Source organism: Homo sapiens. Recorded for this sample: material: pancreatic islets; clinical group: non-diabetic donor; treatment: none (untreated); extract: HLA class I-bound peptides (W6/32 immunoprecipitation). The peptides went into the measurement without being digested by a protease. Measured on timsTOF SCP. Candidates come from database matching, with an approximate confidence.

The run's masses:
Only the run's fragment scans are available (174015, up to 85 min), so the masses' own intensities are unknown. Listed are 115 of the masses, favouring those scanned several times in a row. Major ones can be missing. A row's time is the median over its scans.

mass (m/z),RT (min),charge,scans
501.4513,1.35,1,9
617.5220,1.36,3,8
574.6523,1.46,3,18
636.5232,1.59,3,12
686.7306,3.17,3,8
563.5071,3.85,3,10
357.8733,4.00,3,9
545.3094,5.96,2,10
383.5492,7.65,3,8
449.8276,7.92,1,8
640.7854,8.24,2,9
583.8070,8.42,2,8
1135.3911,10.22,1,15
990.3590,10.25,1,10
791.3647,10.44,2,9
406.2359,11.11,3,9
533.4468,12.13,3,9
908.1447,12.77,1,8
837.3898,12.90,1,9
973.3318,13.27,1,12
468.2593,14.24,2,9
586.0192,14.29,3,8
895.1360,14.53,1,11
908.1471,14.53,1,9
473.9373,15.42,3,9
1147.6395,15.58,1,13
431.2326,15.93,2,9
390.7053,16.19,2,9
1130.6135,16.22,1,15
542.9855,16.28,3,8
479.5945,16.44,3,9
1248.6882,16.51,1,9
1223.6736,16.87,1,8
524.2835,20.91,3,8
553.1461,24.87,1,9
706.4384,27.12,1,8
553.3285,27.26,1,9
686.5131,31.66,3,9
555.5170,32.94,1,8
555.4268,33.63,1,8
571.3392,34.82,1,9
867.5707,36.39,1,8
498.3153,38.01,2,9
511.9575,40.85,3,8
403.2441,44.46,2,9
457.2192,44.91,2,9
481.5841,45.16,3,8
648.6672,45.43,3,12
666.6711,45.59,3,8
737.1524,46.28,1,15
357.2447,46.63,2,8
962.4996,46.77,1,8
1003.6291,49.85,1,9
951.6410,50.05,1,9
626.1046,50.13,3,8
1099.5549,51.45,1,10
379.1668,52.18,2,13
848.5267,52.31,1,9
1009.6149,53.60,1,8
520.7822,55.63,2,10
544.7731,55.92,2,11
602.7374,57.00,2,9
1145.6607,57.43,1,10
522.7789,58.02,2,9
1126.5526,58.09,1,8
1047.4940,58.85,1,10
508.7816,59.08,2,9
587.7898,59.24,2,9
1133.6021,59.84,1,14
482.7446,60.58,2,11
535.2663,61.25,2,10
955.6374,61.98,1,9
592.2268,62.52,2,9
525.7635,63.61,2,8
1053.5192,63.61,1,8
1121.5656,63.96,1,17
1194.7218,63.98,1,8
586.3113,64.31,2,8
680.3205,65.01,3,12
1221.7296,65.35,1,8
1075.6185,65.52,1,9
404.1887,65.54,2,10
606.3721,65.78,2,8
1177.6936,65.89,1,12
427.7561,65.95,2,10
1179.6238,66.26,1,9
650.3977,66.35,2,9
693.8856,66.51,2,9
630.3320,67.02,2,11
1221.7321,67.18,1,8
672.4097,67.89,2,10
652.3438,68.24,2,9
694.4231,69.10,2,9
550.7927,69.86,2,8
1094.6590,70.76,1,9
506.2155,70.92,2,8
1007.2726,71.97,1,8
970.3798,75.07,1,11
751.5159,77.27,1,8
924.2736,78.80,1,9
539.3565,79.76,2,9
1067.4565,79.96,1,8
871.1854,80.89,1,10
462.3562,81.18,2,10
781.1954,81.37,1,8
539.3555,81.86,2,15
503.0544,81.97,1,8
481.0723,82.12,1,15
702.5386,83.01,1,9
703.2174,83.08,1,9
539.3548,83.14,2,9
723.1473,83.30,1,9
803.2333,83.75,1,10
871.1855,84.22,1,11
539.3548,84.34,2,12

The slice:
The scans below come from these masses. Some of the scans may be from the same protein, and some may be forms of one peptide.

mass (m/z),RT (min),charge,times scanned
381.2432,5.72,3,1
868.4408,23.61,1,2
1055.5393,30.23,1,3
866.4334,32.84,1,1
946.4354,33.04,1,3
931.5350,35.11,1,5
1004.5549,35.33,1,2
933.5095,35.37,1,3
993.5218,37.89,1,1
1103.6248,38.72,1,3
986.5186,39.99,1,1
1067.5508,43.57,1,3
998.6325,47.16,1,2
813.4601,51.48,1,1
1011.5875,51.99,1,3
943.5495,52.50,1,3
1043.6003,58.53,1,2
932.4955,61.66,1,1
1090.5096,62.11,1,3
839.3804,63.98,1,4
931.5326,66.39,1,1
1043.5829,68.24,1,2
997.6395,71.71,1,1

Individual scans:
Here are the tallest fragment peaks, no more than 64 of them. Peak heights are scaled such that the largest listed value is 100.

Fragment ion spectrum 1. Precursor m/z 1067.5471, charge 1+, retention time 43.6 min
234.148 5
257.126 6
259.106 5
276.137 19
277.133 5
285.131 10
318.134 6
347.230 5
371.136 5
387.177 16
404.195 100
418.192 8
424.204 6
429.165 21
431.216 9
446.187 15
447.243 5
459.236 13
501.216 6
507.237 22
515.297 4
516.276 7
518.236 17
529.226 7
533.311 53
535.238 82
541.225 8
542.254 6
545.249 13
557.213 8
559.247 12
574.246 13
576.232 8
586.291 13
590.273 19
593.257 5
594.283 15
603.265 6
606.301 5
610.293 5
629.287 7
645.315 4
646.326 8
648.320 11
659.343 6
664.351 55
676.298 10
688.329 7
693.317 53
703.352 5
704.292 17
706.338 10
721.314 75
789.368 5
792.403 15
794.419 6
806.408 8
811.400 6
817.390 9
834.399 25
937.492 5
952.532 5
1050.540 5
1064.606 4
Assignment: FQQMWISK (confidence 99%)
Source protein: Actin, cytoplasmic 2 (ACTG1, P63261) (or a close relative)
Matched peaks: 234.148 y2, 257.126 internal QQ, 276.137 b2, 318.134 internal MW, 347.230 y3, 404.195 b3, 431.216 internal MWI, 446.187 internal QMW, 507.237 a4, 515.297 y4-H2O, 533.311 y4, 535.238 b4, 574.246 internal QQMW, 664.351 y5, 693.317 a5, 704.292 b5-NH3, 721.314 b5, 792.403 y6, 806.408 a6, 834.399 b6

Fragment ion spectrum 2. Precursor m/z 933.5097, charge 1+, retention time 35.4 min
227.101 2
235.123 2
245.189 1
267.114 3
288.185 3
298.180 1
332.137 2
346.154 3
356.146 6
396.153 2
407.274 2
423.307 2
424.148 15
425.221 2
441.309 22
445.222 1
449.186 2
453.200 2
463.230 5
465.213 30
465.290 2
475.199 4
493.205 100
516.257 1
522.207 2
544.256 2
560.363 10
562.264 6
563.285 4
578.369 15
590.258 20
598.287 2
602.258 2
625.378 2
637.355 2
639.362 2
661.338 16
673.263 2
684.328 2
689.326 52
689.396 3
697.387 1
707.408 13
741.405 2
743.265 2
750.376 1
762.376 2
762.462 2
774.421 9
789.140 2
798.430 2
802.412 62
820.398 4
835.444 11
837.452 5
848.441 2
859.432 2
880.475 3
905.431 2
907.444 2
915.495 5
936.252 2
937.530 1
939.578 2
Assignment: PEEHPVLL (confidence 99%)
Source protein: Actin, cytoplasmic 2 (ACTG1, P63261) (or a close relative)
Matched peaks: 227.101 b2, 235.123 internal HP, 245.189 y2, 267.114 internal EH, 356.146 b3, 396.153 internal EEH, 441.309 y4, 463.230 internal EHPV, 465.213 a4, 475.199 b4-H2O, 493.205 b4, 562.264 a5, 578.369 y5, 590.258 b5, 661.338 a6, 689.326 b6, 689.396 y6-H2O, 707.408 y6, 774.421 a7, 802.412 b7, 915.495 prec-H2O

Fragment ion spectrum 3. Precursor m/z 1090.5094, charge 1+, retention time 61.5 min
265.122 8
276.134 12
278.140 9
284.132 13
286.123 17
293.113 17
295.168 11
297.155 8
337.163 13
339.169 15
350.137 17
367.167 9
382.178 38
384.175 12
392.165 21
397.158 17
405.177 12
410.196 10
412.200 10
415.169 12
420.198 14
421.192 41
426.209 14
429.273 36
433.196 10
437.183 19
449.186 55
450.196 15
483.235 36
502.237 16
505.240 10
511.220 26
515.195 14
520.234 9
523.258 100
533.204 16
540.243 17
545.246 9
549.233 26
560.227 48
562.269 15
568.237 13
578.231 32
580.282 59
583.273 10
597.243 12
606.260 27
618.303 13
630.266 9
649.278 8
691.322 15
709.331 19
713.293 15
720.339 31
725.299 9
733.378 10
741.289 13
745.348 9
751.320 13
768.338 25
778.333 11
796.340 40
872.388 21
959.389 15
Assignment: FAYEGPMYL (confidence 99%)
Source protein: RING finger protein 145 (RNF145, Q96MT1)
Matched peaks: 286.123 internal GPM, 295.168 y2, 350.137 internal YEG, 382.178 b3, 392.165 internal PMY, 415.169 internal EGPM, 426.209 y3, 449.186 internal GPMY, 450.196 internal GPMY iso1, 511.220 b4, 523.258 y4, 540.243 a5, 568.237 b5, 580.282 y5, 691.322 y6-H2O, 709.331 y6, 768.338 a7, 778.333 b7-H2O, 796.340 b7, 872.388 y7, 959.389 b8

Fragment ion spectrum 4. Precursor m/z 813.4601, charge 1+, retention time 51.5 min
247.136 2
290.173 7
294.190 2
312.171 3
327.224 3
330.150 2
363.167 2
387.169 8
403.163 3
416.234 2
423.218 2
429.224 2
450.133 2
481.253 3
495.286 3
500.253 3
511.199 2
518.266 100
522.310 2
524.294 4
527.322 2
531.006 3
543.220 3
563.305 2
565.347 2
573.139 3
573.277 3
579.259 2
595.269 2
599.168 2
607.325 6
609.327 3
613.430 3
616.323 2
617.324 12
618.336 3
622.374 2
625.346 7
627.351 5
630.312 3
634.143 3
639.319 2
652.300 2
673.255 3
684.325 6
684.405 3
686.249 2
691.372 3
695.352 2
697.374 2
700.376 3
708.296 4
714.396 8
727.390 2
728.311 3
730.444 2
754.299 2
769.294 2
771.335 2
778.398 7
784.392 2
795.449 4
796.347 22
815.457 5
Assignment: VPVPMTGL (confidence 99%)
Source protein: UDP-glucuronosyltransferase 2A3 (UGT2A3, Q6UWM9)
Matched peaks: 290.173 y3, 330.150 internal PMT, 387.169 internal PMTG, 429.224 internal VPMT, 500.253 y5-H2O, 518.266 y5, 524.294 b5, 607.325 b6-H2O, 617.324 y6, 618.336 y6 iso1, 625.346 b6, 714.396 y7, 795.449 prec-H2O

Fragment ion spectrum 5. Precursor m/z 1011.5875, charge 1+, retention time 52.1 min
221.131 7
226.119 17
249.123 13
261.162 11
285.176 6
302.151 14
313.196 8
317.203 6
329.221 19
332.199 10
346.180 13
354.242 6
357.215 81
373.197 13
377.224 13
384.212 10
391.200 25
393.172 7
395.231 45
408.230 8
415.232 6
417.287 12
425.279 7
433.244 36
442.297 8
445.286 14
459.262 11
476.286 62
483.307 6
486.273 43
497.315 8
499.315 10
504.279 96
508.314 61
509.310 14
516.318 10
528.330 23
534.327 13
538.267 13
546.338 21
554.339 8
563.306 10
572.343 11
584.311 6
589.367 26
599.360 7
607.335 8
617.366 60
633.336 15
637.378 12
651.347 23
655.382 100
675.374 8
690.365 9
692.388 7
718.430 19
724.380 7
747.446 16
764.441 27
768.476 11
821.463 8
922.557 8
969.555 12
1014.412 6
Assignment: ATAIFLFTK (confidence 99%)
Source protein: UDP-glucuronosyltransferase 2A3 (UGT2A3, Q6UWM9)
Matched peaks: 221.131 internal FT-CO, 249.123 internal FT, 261.162 internal IF, 329.221 a4, 332.199 internal AIF, 357.215 b4, 377.224 y3-H2O, 395.231 y3, 408.230 internal FLF, 433.244 internal TAIF, 445.286 internal AIFL, 476.286 a5, 486.273 b5-H2O, 504.279 b5, 508.314 y4, 509.310 y4 iso1, 589.367 a6, 599.360 b6-H2O, 617.366 b6, 637.378 y5-H2O, 655.382 y5, 764.441 b7, 768.476 y6, 922.557 y8-H2O

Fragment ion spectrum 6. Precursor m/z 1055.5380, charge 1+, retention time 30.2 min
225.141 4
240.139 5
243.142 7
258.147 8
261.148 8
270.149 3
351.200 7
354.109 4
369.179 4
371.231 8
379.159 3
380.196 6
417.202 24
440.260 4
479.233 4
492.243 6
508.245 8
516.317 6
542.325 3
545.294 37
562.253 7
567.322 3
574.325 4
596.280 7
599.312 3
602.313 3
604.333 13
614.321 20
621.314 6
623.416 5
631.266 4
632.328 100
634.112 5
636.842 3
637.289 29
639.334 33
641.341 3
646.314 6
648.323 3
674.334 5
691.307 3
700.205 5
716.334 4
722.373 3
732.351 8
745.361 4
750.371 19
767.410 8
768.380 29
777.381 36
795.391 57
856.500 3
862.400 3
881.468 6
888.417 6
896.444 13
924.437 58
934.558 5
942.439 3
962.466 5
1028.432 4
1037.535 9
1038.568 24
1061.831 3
Assignment: SSLEKSYEL (confidence 99%)
Source protein: Actin, cytoplasmic 2 (ACTG1, P63261) (or a close relative)
Matched peaks: 240.139 internal EK-H2O, 258.147 internal EK, 261.148 y2, 371.231 internal LEK, 417.202 b4, 508.245 internal EKSY, 545.294 b5, 604.333 a6, 614.321 b6-H2O, 632.328 b6, 639.334 y5, 750.371 y6-H2O, 768.380 y6, 777.381 b7-H2O, 795.391 b7, 881.468 y7, 896.444 a8, 924.437 b8, 1037.535 prec-H2O

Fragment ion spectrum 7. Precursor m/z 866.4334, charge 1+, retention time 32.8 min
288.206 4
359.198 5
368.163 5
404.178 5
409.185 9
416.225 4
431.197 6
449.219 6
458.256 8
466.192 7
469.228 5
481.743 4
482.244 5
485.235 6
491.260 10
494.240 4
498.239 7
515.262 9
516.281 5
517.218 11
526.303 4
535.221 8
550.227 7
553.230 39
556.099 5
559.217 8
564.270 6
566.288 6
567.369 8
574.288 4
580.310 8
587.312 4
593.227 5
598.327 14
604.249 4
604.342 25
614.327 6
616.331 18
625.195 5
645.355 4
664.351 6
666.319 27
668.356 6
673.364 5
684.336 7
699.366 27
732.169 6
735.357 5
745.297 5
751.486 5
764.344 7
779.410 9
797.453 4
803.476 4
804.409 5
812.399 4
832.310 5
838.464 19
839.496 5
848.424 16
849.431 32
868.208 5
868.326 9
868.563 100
Assignment: TVLSGGTTM (confidence 99%)
Source protein: Actin, cytoplasmic 2 (ACTG1, P63261) (or a close relative)
Matched peaks: 409.185 y4, 458.256 b5, 466.192 y5, 515.262 b6, 535.221 y6-H2O, 553.230 y6, 598.327 b7-H2O, 616.331 b7, 666.319 y7, 699.366 b8-H2O, 848.424 prec-H2O, 849.431 prec-NH3

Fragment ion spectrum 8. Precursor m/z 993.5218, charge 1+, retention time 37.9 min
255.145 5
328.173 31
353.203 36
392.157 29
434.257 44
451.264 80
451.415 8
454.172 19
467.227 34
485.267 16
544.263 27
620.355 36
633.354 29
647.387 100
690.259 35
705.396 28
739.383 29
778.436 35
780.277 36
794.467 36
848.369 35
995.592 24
Assignment: SQMPVPVHV (confidence 98%)
Source protein: Trafficking protein particle complex subunit 10 (TRAPPC10, P48553)
Matched peaks: 255.145 y2, 328.173 internal MPV, 451.264 y4, 647.387 y6, 739.383 b7, 778.436 y7

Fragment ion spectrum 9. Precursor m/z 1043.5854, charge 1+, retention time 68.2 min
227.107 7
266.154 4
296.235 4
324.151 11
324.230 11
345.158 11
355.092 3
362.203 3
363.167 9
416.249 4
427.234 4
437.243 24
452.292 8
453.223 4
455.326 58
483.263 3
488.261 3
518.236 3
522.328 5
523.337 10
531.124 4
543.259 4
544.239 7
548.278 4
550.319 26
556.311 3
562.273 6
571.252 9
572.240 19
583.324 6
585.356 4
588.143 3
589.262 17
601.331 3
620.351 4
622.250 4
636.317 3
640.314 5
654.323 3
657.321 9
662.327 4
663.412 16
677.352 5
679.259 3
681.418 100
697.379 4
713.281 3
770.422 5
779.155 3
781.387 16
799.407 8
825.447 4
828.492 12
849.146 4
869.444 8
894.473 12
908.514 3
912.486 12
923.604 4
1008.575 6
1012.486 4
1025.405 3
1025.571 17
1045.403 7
Assignment: QSFPEPLII (confidence 98%)
Source protein: Bromodomain adjacent to zinc finger domain protein 1A (BAZ1A, Q9NRL2)
Matched peaks: 227.107 internal PE, 324.151 internal PEP, 324.230 internal PLI, 363.167 b3, 437.243 internal PEPL, 455.326 y4, 550.319 internal PEPLI, 571.252 b5-H2O, 572.240 b5-NH3, 589.262 b5, 663.412 y6-H2O, 681.418 y6, 781.387 b7-H2O, 799.407 b7, 828.492 y7, 894.473 b8-H2O, 912.486 b8, 1025.571 prec-H2O

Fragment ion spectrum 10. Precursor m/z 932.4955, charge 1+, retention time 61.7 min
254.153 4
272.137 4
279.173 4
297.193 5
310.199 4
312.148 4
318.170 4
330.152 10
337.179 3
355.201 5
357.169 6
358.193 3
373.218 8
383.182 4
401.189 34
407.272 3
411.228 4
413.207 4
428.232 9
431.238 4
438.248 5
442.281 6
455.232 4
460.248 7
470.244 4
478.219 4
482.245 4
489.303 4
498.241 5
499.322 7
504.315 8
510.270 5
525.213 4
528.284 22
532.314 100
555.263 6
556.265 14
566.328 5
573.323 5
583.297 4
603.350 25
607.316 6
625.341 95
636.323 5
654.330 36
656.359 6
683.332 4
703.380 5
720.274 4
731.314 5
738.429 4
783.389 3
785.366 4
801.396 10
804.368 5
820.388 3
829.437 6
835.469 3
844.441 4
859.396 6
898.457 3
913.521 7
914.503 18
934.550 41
Assignment: TPMAPGVFL (confidence 99%)
Source protein: Histone lysine demethylase PHF8 (PHF8, Q9UPP1)
Matched peaks: 254.153 internal PGV, 279.173 y2, 330.152 b3, 383.182 b4-H2O, 401.189 b4, 470.244 a5, 498.241 b5, 532.314 y5, 555.263 b6, 603.350 y6, 636.323 b7-H2O, 654.330 b7, 783.389 b8-H2O, 801.396 b8, 914.503 prec-H2O

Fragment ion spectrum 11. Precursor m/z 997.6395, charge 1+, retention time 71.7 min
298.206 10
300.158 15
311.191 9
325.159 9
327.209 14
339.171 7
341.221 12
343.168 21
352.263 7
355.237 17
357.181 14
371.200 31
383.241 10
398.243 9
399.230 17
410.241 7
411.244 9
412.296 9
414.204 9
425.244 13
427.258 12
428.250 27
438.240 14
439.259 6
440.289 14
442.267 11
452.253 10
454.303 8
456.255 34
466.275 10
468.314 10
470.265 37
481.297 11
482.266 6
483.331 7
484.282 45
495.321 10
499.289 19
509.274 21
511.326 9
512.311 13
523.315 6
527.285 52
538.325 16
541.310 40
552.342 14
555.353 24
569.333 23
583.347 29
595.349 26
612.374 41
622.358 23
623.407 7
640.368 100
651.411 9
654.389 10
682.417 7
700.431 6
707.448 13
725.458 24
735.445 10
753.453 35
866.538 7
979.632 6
Assignment: ALIEGVGILL (confidence 99%)
Source protein: Mitochondrial import inner membrane translocase subunit Tim17-B (TIMM17B, O60830)
Matched peaks: 300.158 internal IEG, 327.209 internal GVGI, 343.168 internal EGVG, 399.230 internal IEGV, 427.258 b4, 466.275 b5-H2O, 484.282 b5, 555.353 a6, 583.347 b6, 612.374 a7, 622.358 b7-H2O, 640.368 b7, 682.417 y7-H2O, 700.431 y7, 725.458 a8, 735.445 b8-H2O, 753.453 b8, 866.538 b9, 979.632 prec-H2O

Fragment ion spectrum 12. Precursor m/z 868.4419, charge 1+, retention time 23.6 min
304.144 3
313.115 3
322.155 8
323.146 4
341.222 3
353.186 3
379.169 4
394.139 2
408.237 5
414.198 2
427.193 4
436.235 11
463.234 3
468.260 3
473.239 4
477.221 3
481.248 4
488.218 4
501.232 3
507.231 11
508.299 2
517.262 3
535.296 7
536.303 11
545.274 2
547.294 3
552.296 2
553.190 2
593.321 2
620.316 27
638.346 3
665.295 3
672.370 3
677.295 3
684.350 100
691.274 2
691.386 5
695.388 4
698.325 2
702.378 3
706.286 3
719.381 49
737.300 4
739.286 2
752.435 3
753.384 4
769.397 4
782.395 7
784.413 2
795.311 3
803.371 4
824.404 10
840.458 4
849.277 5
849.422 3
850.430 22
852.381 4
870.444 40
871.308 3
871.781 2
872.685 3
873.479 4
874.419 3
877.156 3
Assignment: SPHGGALVM (confidence 99%)
Source protein: Integrator complex subunit 1 (INTS1, Q8N201)
Matched peaks: 322.155 b3, 323.146 internal HGGA, 341.222 internal GALV, 379.169 b4, 507.231 b6, 547.294 y6, 620.316 b7, 684.350 y7, 691.386 a8, 719.381 b8, 850.430 prec-H2O

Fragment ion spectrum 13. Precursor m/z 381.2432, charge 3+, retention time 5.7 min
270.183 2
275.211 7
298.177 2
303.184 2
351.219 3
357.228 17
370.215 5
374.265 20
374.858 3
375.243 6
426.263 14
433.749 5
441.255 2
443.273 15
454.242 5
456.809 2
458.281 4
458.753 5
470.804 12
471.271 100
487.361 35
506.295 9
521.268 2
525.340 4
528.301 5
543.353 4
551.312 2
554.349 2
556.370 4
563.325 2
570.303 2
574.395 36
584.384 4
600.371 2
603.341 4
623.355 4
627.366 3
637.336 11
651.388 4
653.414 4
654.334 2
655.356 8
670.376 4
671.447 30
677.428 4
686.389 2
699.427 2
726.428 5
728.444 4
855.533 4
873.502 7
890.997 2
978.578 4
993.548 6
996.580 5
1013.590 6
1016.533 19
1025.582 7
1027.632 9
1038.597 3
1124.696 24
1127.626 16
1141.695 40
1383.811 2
Assignment: RLSNPSLVKK (confidence 99%)
Source protein: Bromodomain adjacent to zinc finger domain protein 1A (BAZ1A, Q9NRL2)
Matched peaks: 275.211 y2, 298.177 internal PSL, 357.228 b3, 375.243 prec-H2O³⁺, 443.273 a4, 454.242 b4-NH3, 471.271 b4, 487.361 y4, 525.340 internal PSLVK, 574.395 y5, 627.366 a6, 637.336 b6-H2O, 655.356 b6, 671.447 y6, 978.578 b9-NH3, 1141.695 prec

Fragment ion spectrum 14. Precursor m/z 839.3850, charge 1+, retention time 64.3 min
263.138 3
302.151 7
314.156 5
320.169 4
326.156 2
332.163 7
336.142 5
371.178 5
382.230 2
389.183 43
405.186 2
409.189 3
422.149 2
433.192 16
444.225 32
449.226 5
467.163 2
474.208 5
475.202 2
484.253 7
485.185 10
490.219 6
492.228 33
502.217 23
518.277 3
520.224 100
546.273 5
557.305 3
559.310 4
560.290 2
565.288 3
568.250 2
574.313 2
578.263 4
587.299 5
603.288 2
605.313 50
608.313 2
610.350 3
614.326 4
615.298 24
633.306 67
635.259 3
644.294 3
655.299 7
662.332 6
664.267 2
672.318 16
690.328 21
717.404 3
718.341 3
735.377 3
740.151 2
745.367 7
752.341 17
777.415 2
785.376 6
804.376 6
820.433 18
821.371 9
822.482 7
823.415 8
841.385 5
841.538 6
Assignment: SPFGMLGM (confidence 99%)
Source protein: Myeloid leukemia factor 2 (MLF2, Q15773)
Matched peaks: 302.151 y3-H2O, 320.169 y3, 332.163 b3, 336.142 internal FGM, 371.178 b4-H2O, 389.183 b4, 433.192 y4-H2O, 449.226 internal FGML, 492.228 a5, 502.217 b5-H2O, 520.224 b5, 546.273 internal PFGML, 605.313 a6, 615.298 b6-H2O, 633.306 b6, 655.299 y6, 662.332 a7, 672.318 b7-H2O, 690.328 b7, 752.341 y7, 821.371 prec-H2O

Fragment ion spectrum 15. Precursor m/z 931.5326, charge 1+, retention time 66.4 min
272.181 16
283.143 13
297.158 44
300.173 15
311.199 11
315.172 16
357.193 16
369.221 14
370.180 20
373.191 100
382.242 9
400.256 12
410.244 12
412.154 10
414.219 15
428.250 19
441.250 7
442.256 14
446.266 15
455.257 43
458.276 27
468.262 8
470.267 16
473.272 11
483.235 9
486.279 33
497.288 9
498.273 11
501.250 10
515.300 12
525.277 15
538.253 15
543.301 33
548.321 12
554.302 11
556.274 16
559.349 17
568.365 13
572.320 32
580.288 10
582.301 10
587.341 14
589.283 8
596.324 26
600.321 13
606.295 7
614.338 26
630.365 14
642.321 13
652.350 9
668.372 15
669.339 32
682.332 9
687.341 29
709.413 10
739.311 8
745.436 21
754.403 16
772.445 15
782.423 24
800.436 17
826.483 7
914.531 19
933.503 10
Assignment: SVWIGGSIL (confidence 99%)
Source protein: Actin, cytoplasmic 2 (ACTG1, P63261) (or a close relative)
Matched peaks: 315.172 internal IGGS, 357.193 internal WIG, 373.191 b3, 414.219 internal WIGG, 428.250 y5-H2O, 446.266 y5, 458.276 a4, 468.262 b4-H2O, 486.279 b4, 515.300 a5, 525.277 b5-H2O, 543.301 b5, 559.349 y6, 572.320 a6, 582.301 b6-H2O, 600.321 b6, 669.339 b7-H2O, 687.341 b7, 745.436 y7, 772.445 a8, 782.423 b8-H2O, 800.436 b8, 826.483 y8-H2O, 914.531 prec-NH3

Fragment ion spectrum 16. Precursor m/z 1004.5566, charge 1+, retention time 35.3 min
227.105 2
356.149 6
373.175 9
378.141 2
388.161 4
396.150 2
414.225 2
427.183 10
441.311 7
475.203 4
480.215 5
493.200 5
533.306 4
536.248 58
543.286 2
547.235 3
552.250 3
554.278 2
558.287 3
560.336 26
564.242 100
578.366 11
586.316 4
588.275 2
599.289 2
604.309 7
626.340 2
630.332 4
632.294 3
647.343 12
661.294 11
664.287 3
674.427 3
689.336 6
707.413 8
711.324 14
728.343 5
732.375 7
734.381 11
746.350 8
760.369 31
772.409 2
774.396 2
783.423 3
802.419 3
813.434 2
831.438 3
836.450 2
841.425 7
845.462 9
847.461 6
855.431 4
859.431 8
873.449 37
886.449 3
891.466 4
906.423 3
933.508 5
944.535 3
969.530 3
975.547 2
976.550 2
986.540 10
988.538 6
Against scan 2, this peptide measures about 71.05 Da heavier. Shared peaks include that scan's y4, y5 and y6. Moved by the same mass: that scan's b3 to 427.183 (b4 here), b4 to 564.242 (b5 here), b5 to 661.294 (b6 here), b6 to 760.369 (b7 here), b7 to 873.449 (b8 here).
Assignment: APEEHPVLL (confidence 99%)
Source protein: Actin, cytoplasmic 2 (ACTG1, P63261) (or a close relative)
Matched peaks: 227.105 internal PE, 356.149 internal PEE, 378.141 internal EEH-H2O, 396.150 internal EEH, 427.183 b4, 441.311 y4, 493.200 internal PEEH, 536.248 a5, 564.242 b5, 578.366 y5, 661.294 b6, 689.336 internal PEEHPV, 707.413 y6, 732.375 a7, 760.369 b7, 836.450 y7, 845.462 a8, 855.431 b8-H2O, 873.449 b8, 933.508 y8, 986.540 prec-H2O

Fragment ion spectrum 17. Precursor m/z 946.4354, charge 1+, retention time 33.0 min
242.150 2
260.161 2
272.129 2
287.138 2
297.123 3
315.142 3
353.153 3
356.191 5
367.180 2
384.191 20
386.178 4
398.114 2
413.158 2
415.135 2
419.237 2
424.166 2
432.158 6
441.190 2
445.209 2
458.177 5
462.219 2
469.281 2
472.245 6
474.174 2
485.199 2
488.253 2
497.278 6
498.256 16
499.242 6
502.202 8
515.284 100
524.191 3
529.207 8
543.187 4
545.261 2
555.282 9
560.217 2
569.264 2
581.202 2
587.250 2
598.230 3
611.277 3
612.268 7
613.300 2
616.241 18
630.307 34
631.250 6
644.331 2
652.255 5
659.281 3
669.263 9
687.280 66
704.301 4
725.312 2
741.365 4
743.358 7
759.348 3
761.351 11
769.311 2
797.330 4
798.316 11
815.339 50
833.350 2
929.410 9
Assignment: GQMDPSAQI (confidence 99%)
Source protein: Integrator complex subunit 1 (INTS1, Q8N201)
Matched peaks: 242.150 y2-H2O, 260.161 y2, 287.138 internal SAQ, 384.191 internal PSAQ, 415.135 b4-NH3, 432.158 b4, 497.278 y5-H2O, 498.256 y5-NH3, 515.284 y5, 529.207 b5, 598.230 b6-H2O, 616.241 b6, 630.307 y6, 659.281 a7, 669.263 b7-H2O, 687.280 b7, 761.351 y7, 797.330 b8-H2O, 798.316 b8-NH3, 815.339 b8, 929.410 prec-NH3

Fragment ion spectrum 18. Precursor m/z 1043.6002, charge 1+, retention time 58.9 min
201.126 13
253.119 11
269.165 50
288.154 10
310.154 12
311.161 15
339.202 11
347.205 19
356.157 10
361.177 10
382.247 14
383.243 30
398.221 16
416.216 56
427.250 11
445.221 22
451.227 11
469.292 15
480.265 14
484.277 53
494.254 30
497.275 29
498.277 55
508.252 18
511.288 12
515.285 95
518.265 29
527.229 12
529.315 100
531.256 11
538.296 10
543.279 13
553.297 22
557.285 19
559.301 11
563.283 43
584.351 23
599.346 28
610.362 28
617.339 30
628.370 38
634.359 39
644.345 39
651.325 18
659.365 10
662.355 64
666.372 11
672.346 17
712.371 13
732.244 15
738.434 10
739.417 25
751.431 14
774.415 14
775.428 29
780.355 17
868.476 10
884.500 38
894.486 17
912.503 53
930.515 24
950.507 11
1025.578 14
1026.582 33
Assignment: SLSQVFLHL (confidence 99%)
Source protein: Bromodomain adjacent to zinc finger domain protein 1A (BAZ1A, Q9NRL2)
Matched peaks: 201.126 b2, 269.165 y2, 288.154 b3, 382.247 y3, 398.221 internal FLH, 416.216 b4, 497.275 b5-H2O, 515.285 b5, 529.315 y4, 628.370 y5, 634.359 a6, 644.345 b6-H2O, 662.355 b6, 739.417 y6-NH3, 775.428 b7, 884.500 a8, 894.486 b8-H2O, 912.503 b8, 1025.578 prec-H2O, 1026.582 prec-NH3

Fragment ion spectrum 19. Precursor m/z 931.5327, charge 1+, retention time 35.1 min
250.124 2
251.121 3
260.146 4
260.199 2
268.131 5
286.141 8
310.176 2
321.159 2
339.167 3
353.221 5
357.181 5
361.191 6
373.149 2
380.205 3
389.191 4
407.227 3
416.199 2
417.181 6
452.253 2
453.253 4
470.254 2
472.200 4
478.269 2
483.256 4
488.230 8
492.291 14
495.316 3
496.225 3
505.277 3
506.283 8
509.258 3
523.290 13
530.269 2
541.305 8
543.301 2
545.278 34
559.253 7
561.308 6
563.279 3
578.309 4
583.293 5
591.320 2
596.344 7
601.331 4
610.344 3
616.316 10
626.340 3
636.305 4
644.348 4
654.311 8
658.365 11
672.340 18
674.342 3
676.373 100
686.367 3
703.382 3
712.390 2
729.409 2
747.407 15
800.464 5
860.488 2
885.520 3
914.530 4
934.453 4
Assignment: ALAPSTMKI (confidence 99%)
Source protein: Actin, cytoplasmic 2 (ACTG1, P63261) (or a close relative)
Matched peaks: 260.146 internal MK, 260.199 y2, 268.131 internal PST-H2O, 286.141 internal PST, 353.221 b4, 357.181 internal APST, 361.191 internal TMK, 417.181 internal PSTM, 492.291 y4, 523.290 b6-H2O, 541.305 b6, 545.278 internal PSTMK, 561.308 y5-H2O, 644.348 a7, 654.311 b7-H2O, 658.365 y6-H2O, 672.340 b7, 676.373 y6, 729.409 y7-H2O, 747.407 y7, 800.464 b8, 860.488 y8, 914.530 prec-NH3

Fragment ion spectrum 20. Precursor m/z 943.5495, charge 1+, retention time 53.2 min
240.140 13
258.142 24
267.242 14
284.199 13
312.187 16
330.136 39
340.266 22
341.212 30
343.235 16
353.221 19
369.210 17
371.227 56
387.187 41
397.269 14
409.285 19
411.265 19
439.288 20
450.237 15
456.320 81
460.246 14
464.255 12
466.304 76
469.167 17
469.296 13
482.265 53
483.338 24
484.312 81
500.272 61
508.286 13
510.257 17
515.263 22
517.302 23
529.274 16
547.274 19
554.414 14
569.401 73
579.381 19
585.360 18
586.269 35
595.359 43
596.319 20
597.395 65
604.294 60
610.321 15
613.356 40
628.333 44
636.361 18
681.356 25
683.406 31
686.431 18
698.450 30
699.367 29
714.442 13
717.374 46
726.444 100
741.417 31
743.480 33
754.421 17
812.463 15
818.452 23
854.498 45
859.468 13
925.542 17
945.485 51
Assignment: LLIGSLEQA (confidence 99%)
Source protein: Mitochondrial dynamics protein MID49 (MIEF2, Q96C03)
Matched peaks: 258.142 internal IGS, 284.199 internal LIG, 340.266 b3, 371.227 internal LIGS, 387.187 internal GSLE, 397.269 b4, 456.320 a5, 460.246 y4, 466.304 b5-H2O, 484.312 b5, 529.274 y5-H2O, 547.274 y5, 569.401 a6, 579.381 b6-H2O, 586.269 y6-H2O, 597.395 b6, 604.294 y6, 698.450 a7, 699.367 y7-H2O, 717.374 y7, 726.444 b7, 812.463 y8-H2O, 854.498 b8, 925.542 prec-H2O

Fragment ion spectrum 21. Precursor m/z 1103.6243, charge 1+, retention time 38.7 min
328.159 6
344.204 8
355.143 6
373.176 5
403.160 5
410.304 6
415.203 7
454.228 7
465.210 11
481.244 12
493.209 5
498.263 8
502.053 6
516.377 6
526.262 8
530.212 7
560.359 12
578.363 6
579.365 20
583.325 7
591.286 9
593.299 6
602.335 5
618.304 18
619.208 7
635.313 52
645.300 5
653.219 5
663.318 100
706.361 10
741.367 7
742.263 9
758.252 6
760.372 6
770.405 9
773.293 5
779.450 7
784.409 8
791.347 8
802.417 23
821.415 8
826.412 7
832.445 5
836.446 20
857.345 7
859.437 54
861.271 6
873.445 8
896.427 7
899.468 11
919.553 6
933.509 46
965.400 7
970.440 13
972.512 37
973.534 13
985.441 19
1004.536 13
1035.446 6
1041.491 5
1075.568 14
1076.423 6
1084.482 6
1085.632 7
Against scan 16, this peptide measures about 99.07 Da heavier. Recurring here: scan 16's y5, y7 and y8. Shifted by that mass: that scan's b4 to 526.262 (b5 here), b5 to 663.318 (b6 here), b6 to 760.372 (b7 here), b7 to 859.437 (b8 here), b8 to 972.512 (b9 here).
Assignment: VAPEEHPVLL (confidence 99%)
Source protein: Actin, cytoplasmic 2 (ACTG1, P63261) (or a close relative)
Matched peaks: 493.209 internal PEEH, 498.263 a5, 526.262 b5, 578.363 y5, 635.313 a6, 645.300 b6-H2O, 663.318 b6, 760.372 b7, 836.446 y7, 859.437 b8, 933.509 y8, 972.512 b9, 1004.536 y9, 1085.632 prec-H2O

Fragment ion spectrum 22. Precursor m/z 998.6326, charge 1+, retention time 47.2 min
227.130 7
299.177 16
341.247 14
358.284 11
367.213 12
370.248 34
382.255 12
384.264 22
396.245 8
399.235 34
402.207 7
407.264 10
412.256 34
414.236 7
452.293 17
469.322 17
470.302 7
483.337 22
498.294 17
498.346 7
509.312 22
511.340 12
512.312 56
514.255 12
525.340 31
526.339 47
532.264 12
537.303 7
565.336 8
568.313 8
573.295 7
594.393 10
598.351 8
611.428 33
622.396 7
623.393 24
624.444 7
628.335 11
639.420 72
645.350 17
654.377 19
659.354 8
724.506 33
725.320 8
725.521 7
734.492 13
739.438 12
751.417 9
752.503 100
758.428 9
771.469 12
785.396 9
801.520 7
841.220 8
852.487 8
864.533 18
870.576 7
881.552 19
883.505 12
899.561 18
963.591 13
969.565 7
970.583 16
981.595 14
Assignment: KVLQGLIEV (confidence 99%)
Source protein: Integrator complex subunit 1 (INTS1, Q8N201)
Matched peaks: 299.177 internal LQG, 341.247 b3, 412.256 internal LQGL, 452.293 b4-NH3, 469.322 b4, 498.346 a5, 509.312 b5-NH3, 512.312 y5-H2O, 526.339 b5, 611.428 a6, 622.396 b6-NH3, 639.420 b6, 724.506 a7, 725.521 a7 iso1, 734.492 b7-H2O, 752.503 b7, 771.469 y7, 864.533 b8-NH3, 881.552 b8, 981.595 prec-NH3

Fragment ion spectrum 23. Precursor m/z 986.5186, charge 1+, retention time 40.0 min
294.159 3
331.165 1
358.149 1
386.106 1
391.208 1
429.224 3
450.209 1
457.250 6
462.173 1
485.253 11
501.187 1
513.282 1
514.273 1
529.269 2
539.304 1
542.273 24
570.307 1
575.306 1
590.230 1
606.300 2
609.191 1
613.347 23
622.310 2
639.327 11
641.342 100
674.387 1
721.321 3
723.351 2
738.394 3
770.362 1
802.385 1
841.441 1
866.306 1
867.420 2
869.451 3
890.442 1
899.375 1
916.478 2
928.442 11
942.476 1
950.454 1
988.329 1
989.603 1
Assignment: AIYHGVPMV (confidence 99%)
Source protein: UDP-glucuronosyltransferase 2A3 (UGT2A3, Q6UWM9) (or a close relative)
Matched peaks: 294.159 internal HGV, 358.149 internal YHG, 391.208 internal HGVP, 457.250 a4, 485.253 b4, 514.273 a5, 542.273 b5, 613.347 a6, 639.327 y6, 641.342 b6, 738.394 b7, 802.385 y7, 841.441 a8, 869.451 b8

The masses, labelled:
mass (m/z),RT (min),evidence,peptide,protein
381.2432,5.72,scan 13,RLSNPSLVKK,BAZ1A
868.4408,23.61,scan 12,SPHGGALVM,INTS1
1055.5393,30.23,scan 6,SSLEKSYEL,ACTG1 (or a close relative)
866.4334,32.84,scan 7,TVLSGGTTM,ACTG1 (or a close relative)
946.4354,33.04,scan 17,GQMDPSAQI,INTS1
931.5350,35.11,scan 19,ALAPSTMKI,ACTG1 (or a close relative)
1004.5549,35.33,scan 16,APEEHPVLL,ACTG1 (or a close relative)
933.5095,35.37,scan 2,PEEHPVLL,ACTG1 (or a close relative)
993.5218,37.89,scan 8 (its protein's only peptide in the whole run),SQMPVPVHV,TRAPPC10 (rests on one peptide)
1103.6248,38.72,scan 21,VAPEEHPVLL,ACTG1 (or a close relative)
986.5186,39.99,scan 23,AIYHGVPMV,UGT2A3 (or a close relative)
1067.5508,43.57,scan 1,FQQMWISK,ACTG1 (or a close relative)
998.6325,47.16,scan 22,KVLQGLIEV,INTS1
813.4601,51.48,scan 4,VPVPMTGL,UGT2A3
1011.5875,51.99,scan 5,ATAIFLFTK,UGT2A3
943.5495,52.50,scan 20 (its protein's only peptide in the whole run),LLIGSLEQA,MIEF2 (rests on one peptide)
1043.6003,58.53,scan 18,SLSQVFLHL,BAZ1A
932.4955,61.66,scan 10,TPMAPGVFL,PHF8
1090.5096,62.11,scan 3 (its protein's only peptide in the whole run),FAYEGPMYL,RNF145 (rests on one peptide)
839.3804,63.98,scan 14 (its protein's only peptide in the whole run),SPFGMLGM,MLF2 (rests on one peptide)
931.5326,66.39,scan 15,SVWIGGSIL,ACTG1 (or a close relative)
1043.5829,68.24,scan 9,QSFPEPLII,BAZ1A
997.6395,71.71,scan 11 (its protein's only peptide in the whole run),ALIEGVGILL,TIMM17B (rests on one peptide)

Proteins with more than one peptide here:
- Scans 1, 2, 6, 7, 15, 16, 19 and 21: 8 peptides of Actin, cytoplasmic 2 (ACTG1, P63261). These scans cover residues 96-105, 234-242, 297-305, 319-327, 338-346 and 352-359 of its 375 residues. Each could also come from a close relative.
- Scans 4, 5 and 23: 3 peptides of UDP-glucuronosyltransferase 2A3 (UGT2A3, Q6UWM9). These scans cover residues 192-199, 381-389 and 500-508 of its 527 residues. 1 of the peptides could also come from a close relative.
- Scans 9, 13 and 18: 3 peptides of Bromodomain adjacent to zinc finger domain protein 1A (BAZ1A, Q9NRL2). These scans cover residues 79-87, 590-599 and 1125-1133 of its 1556 residues.
- Scans 12, 17 and 22: 3 peptides of Integrator complex subunit 1 (INTS1, Q8N201). These scans cover residues 1415-1423, 1543-1551 and 2169-2177 of its 2190 residues.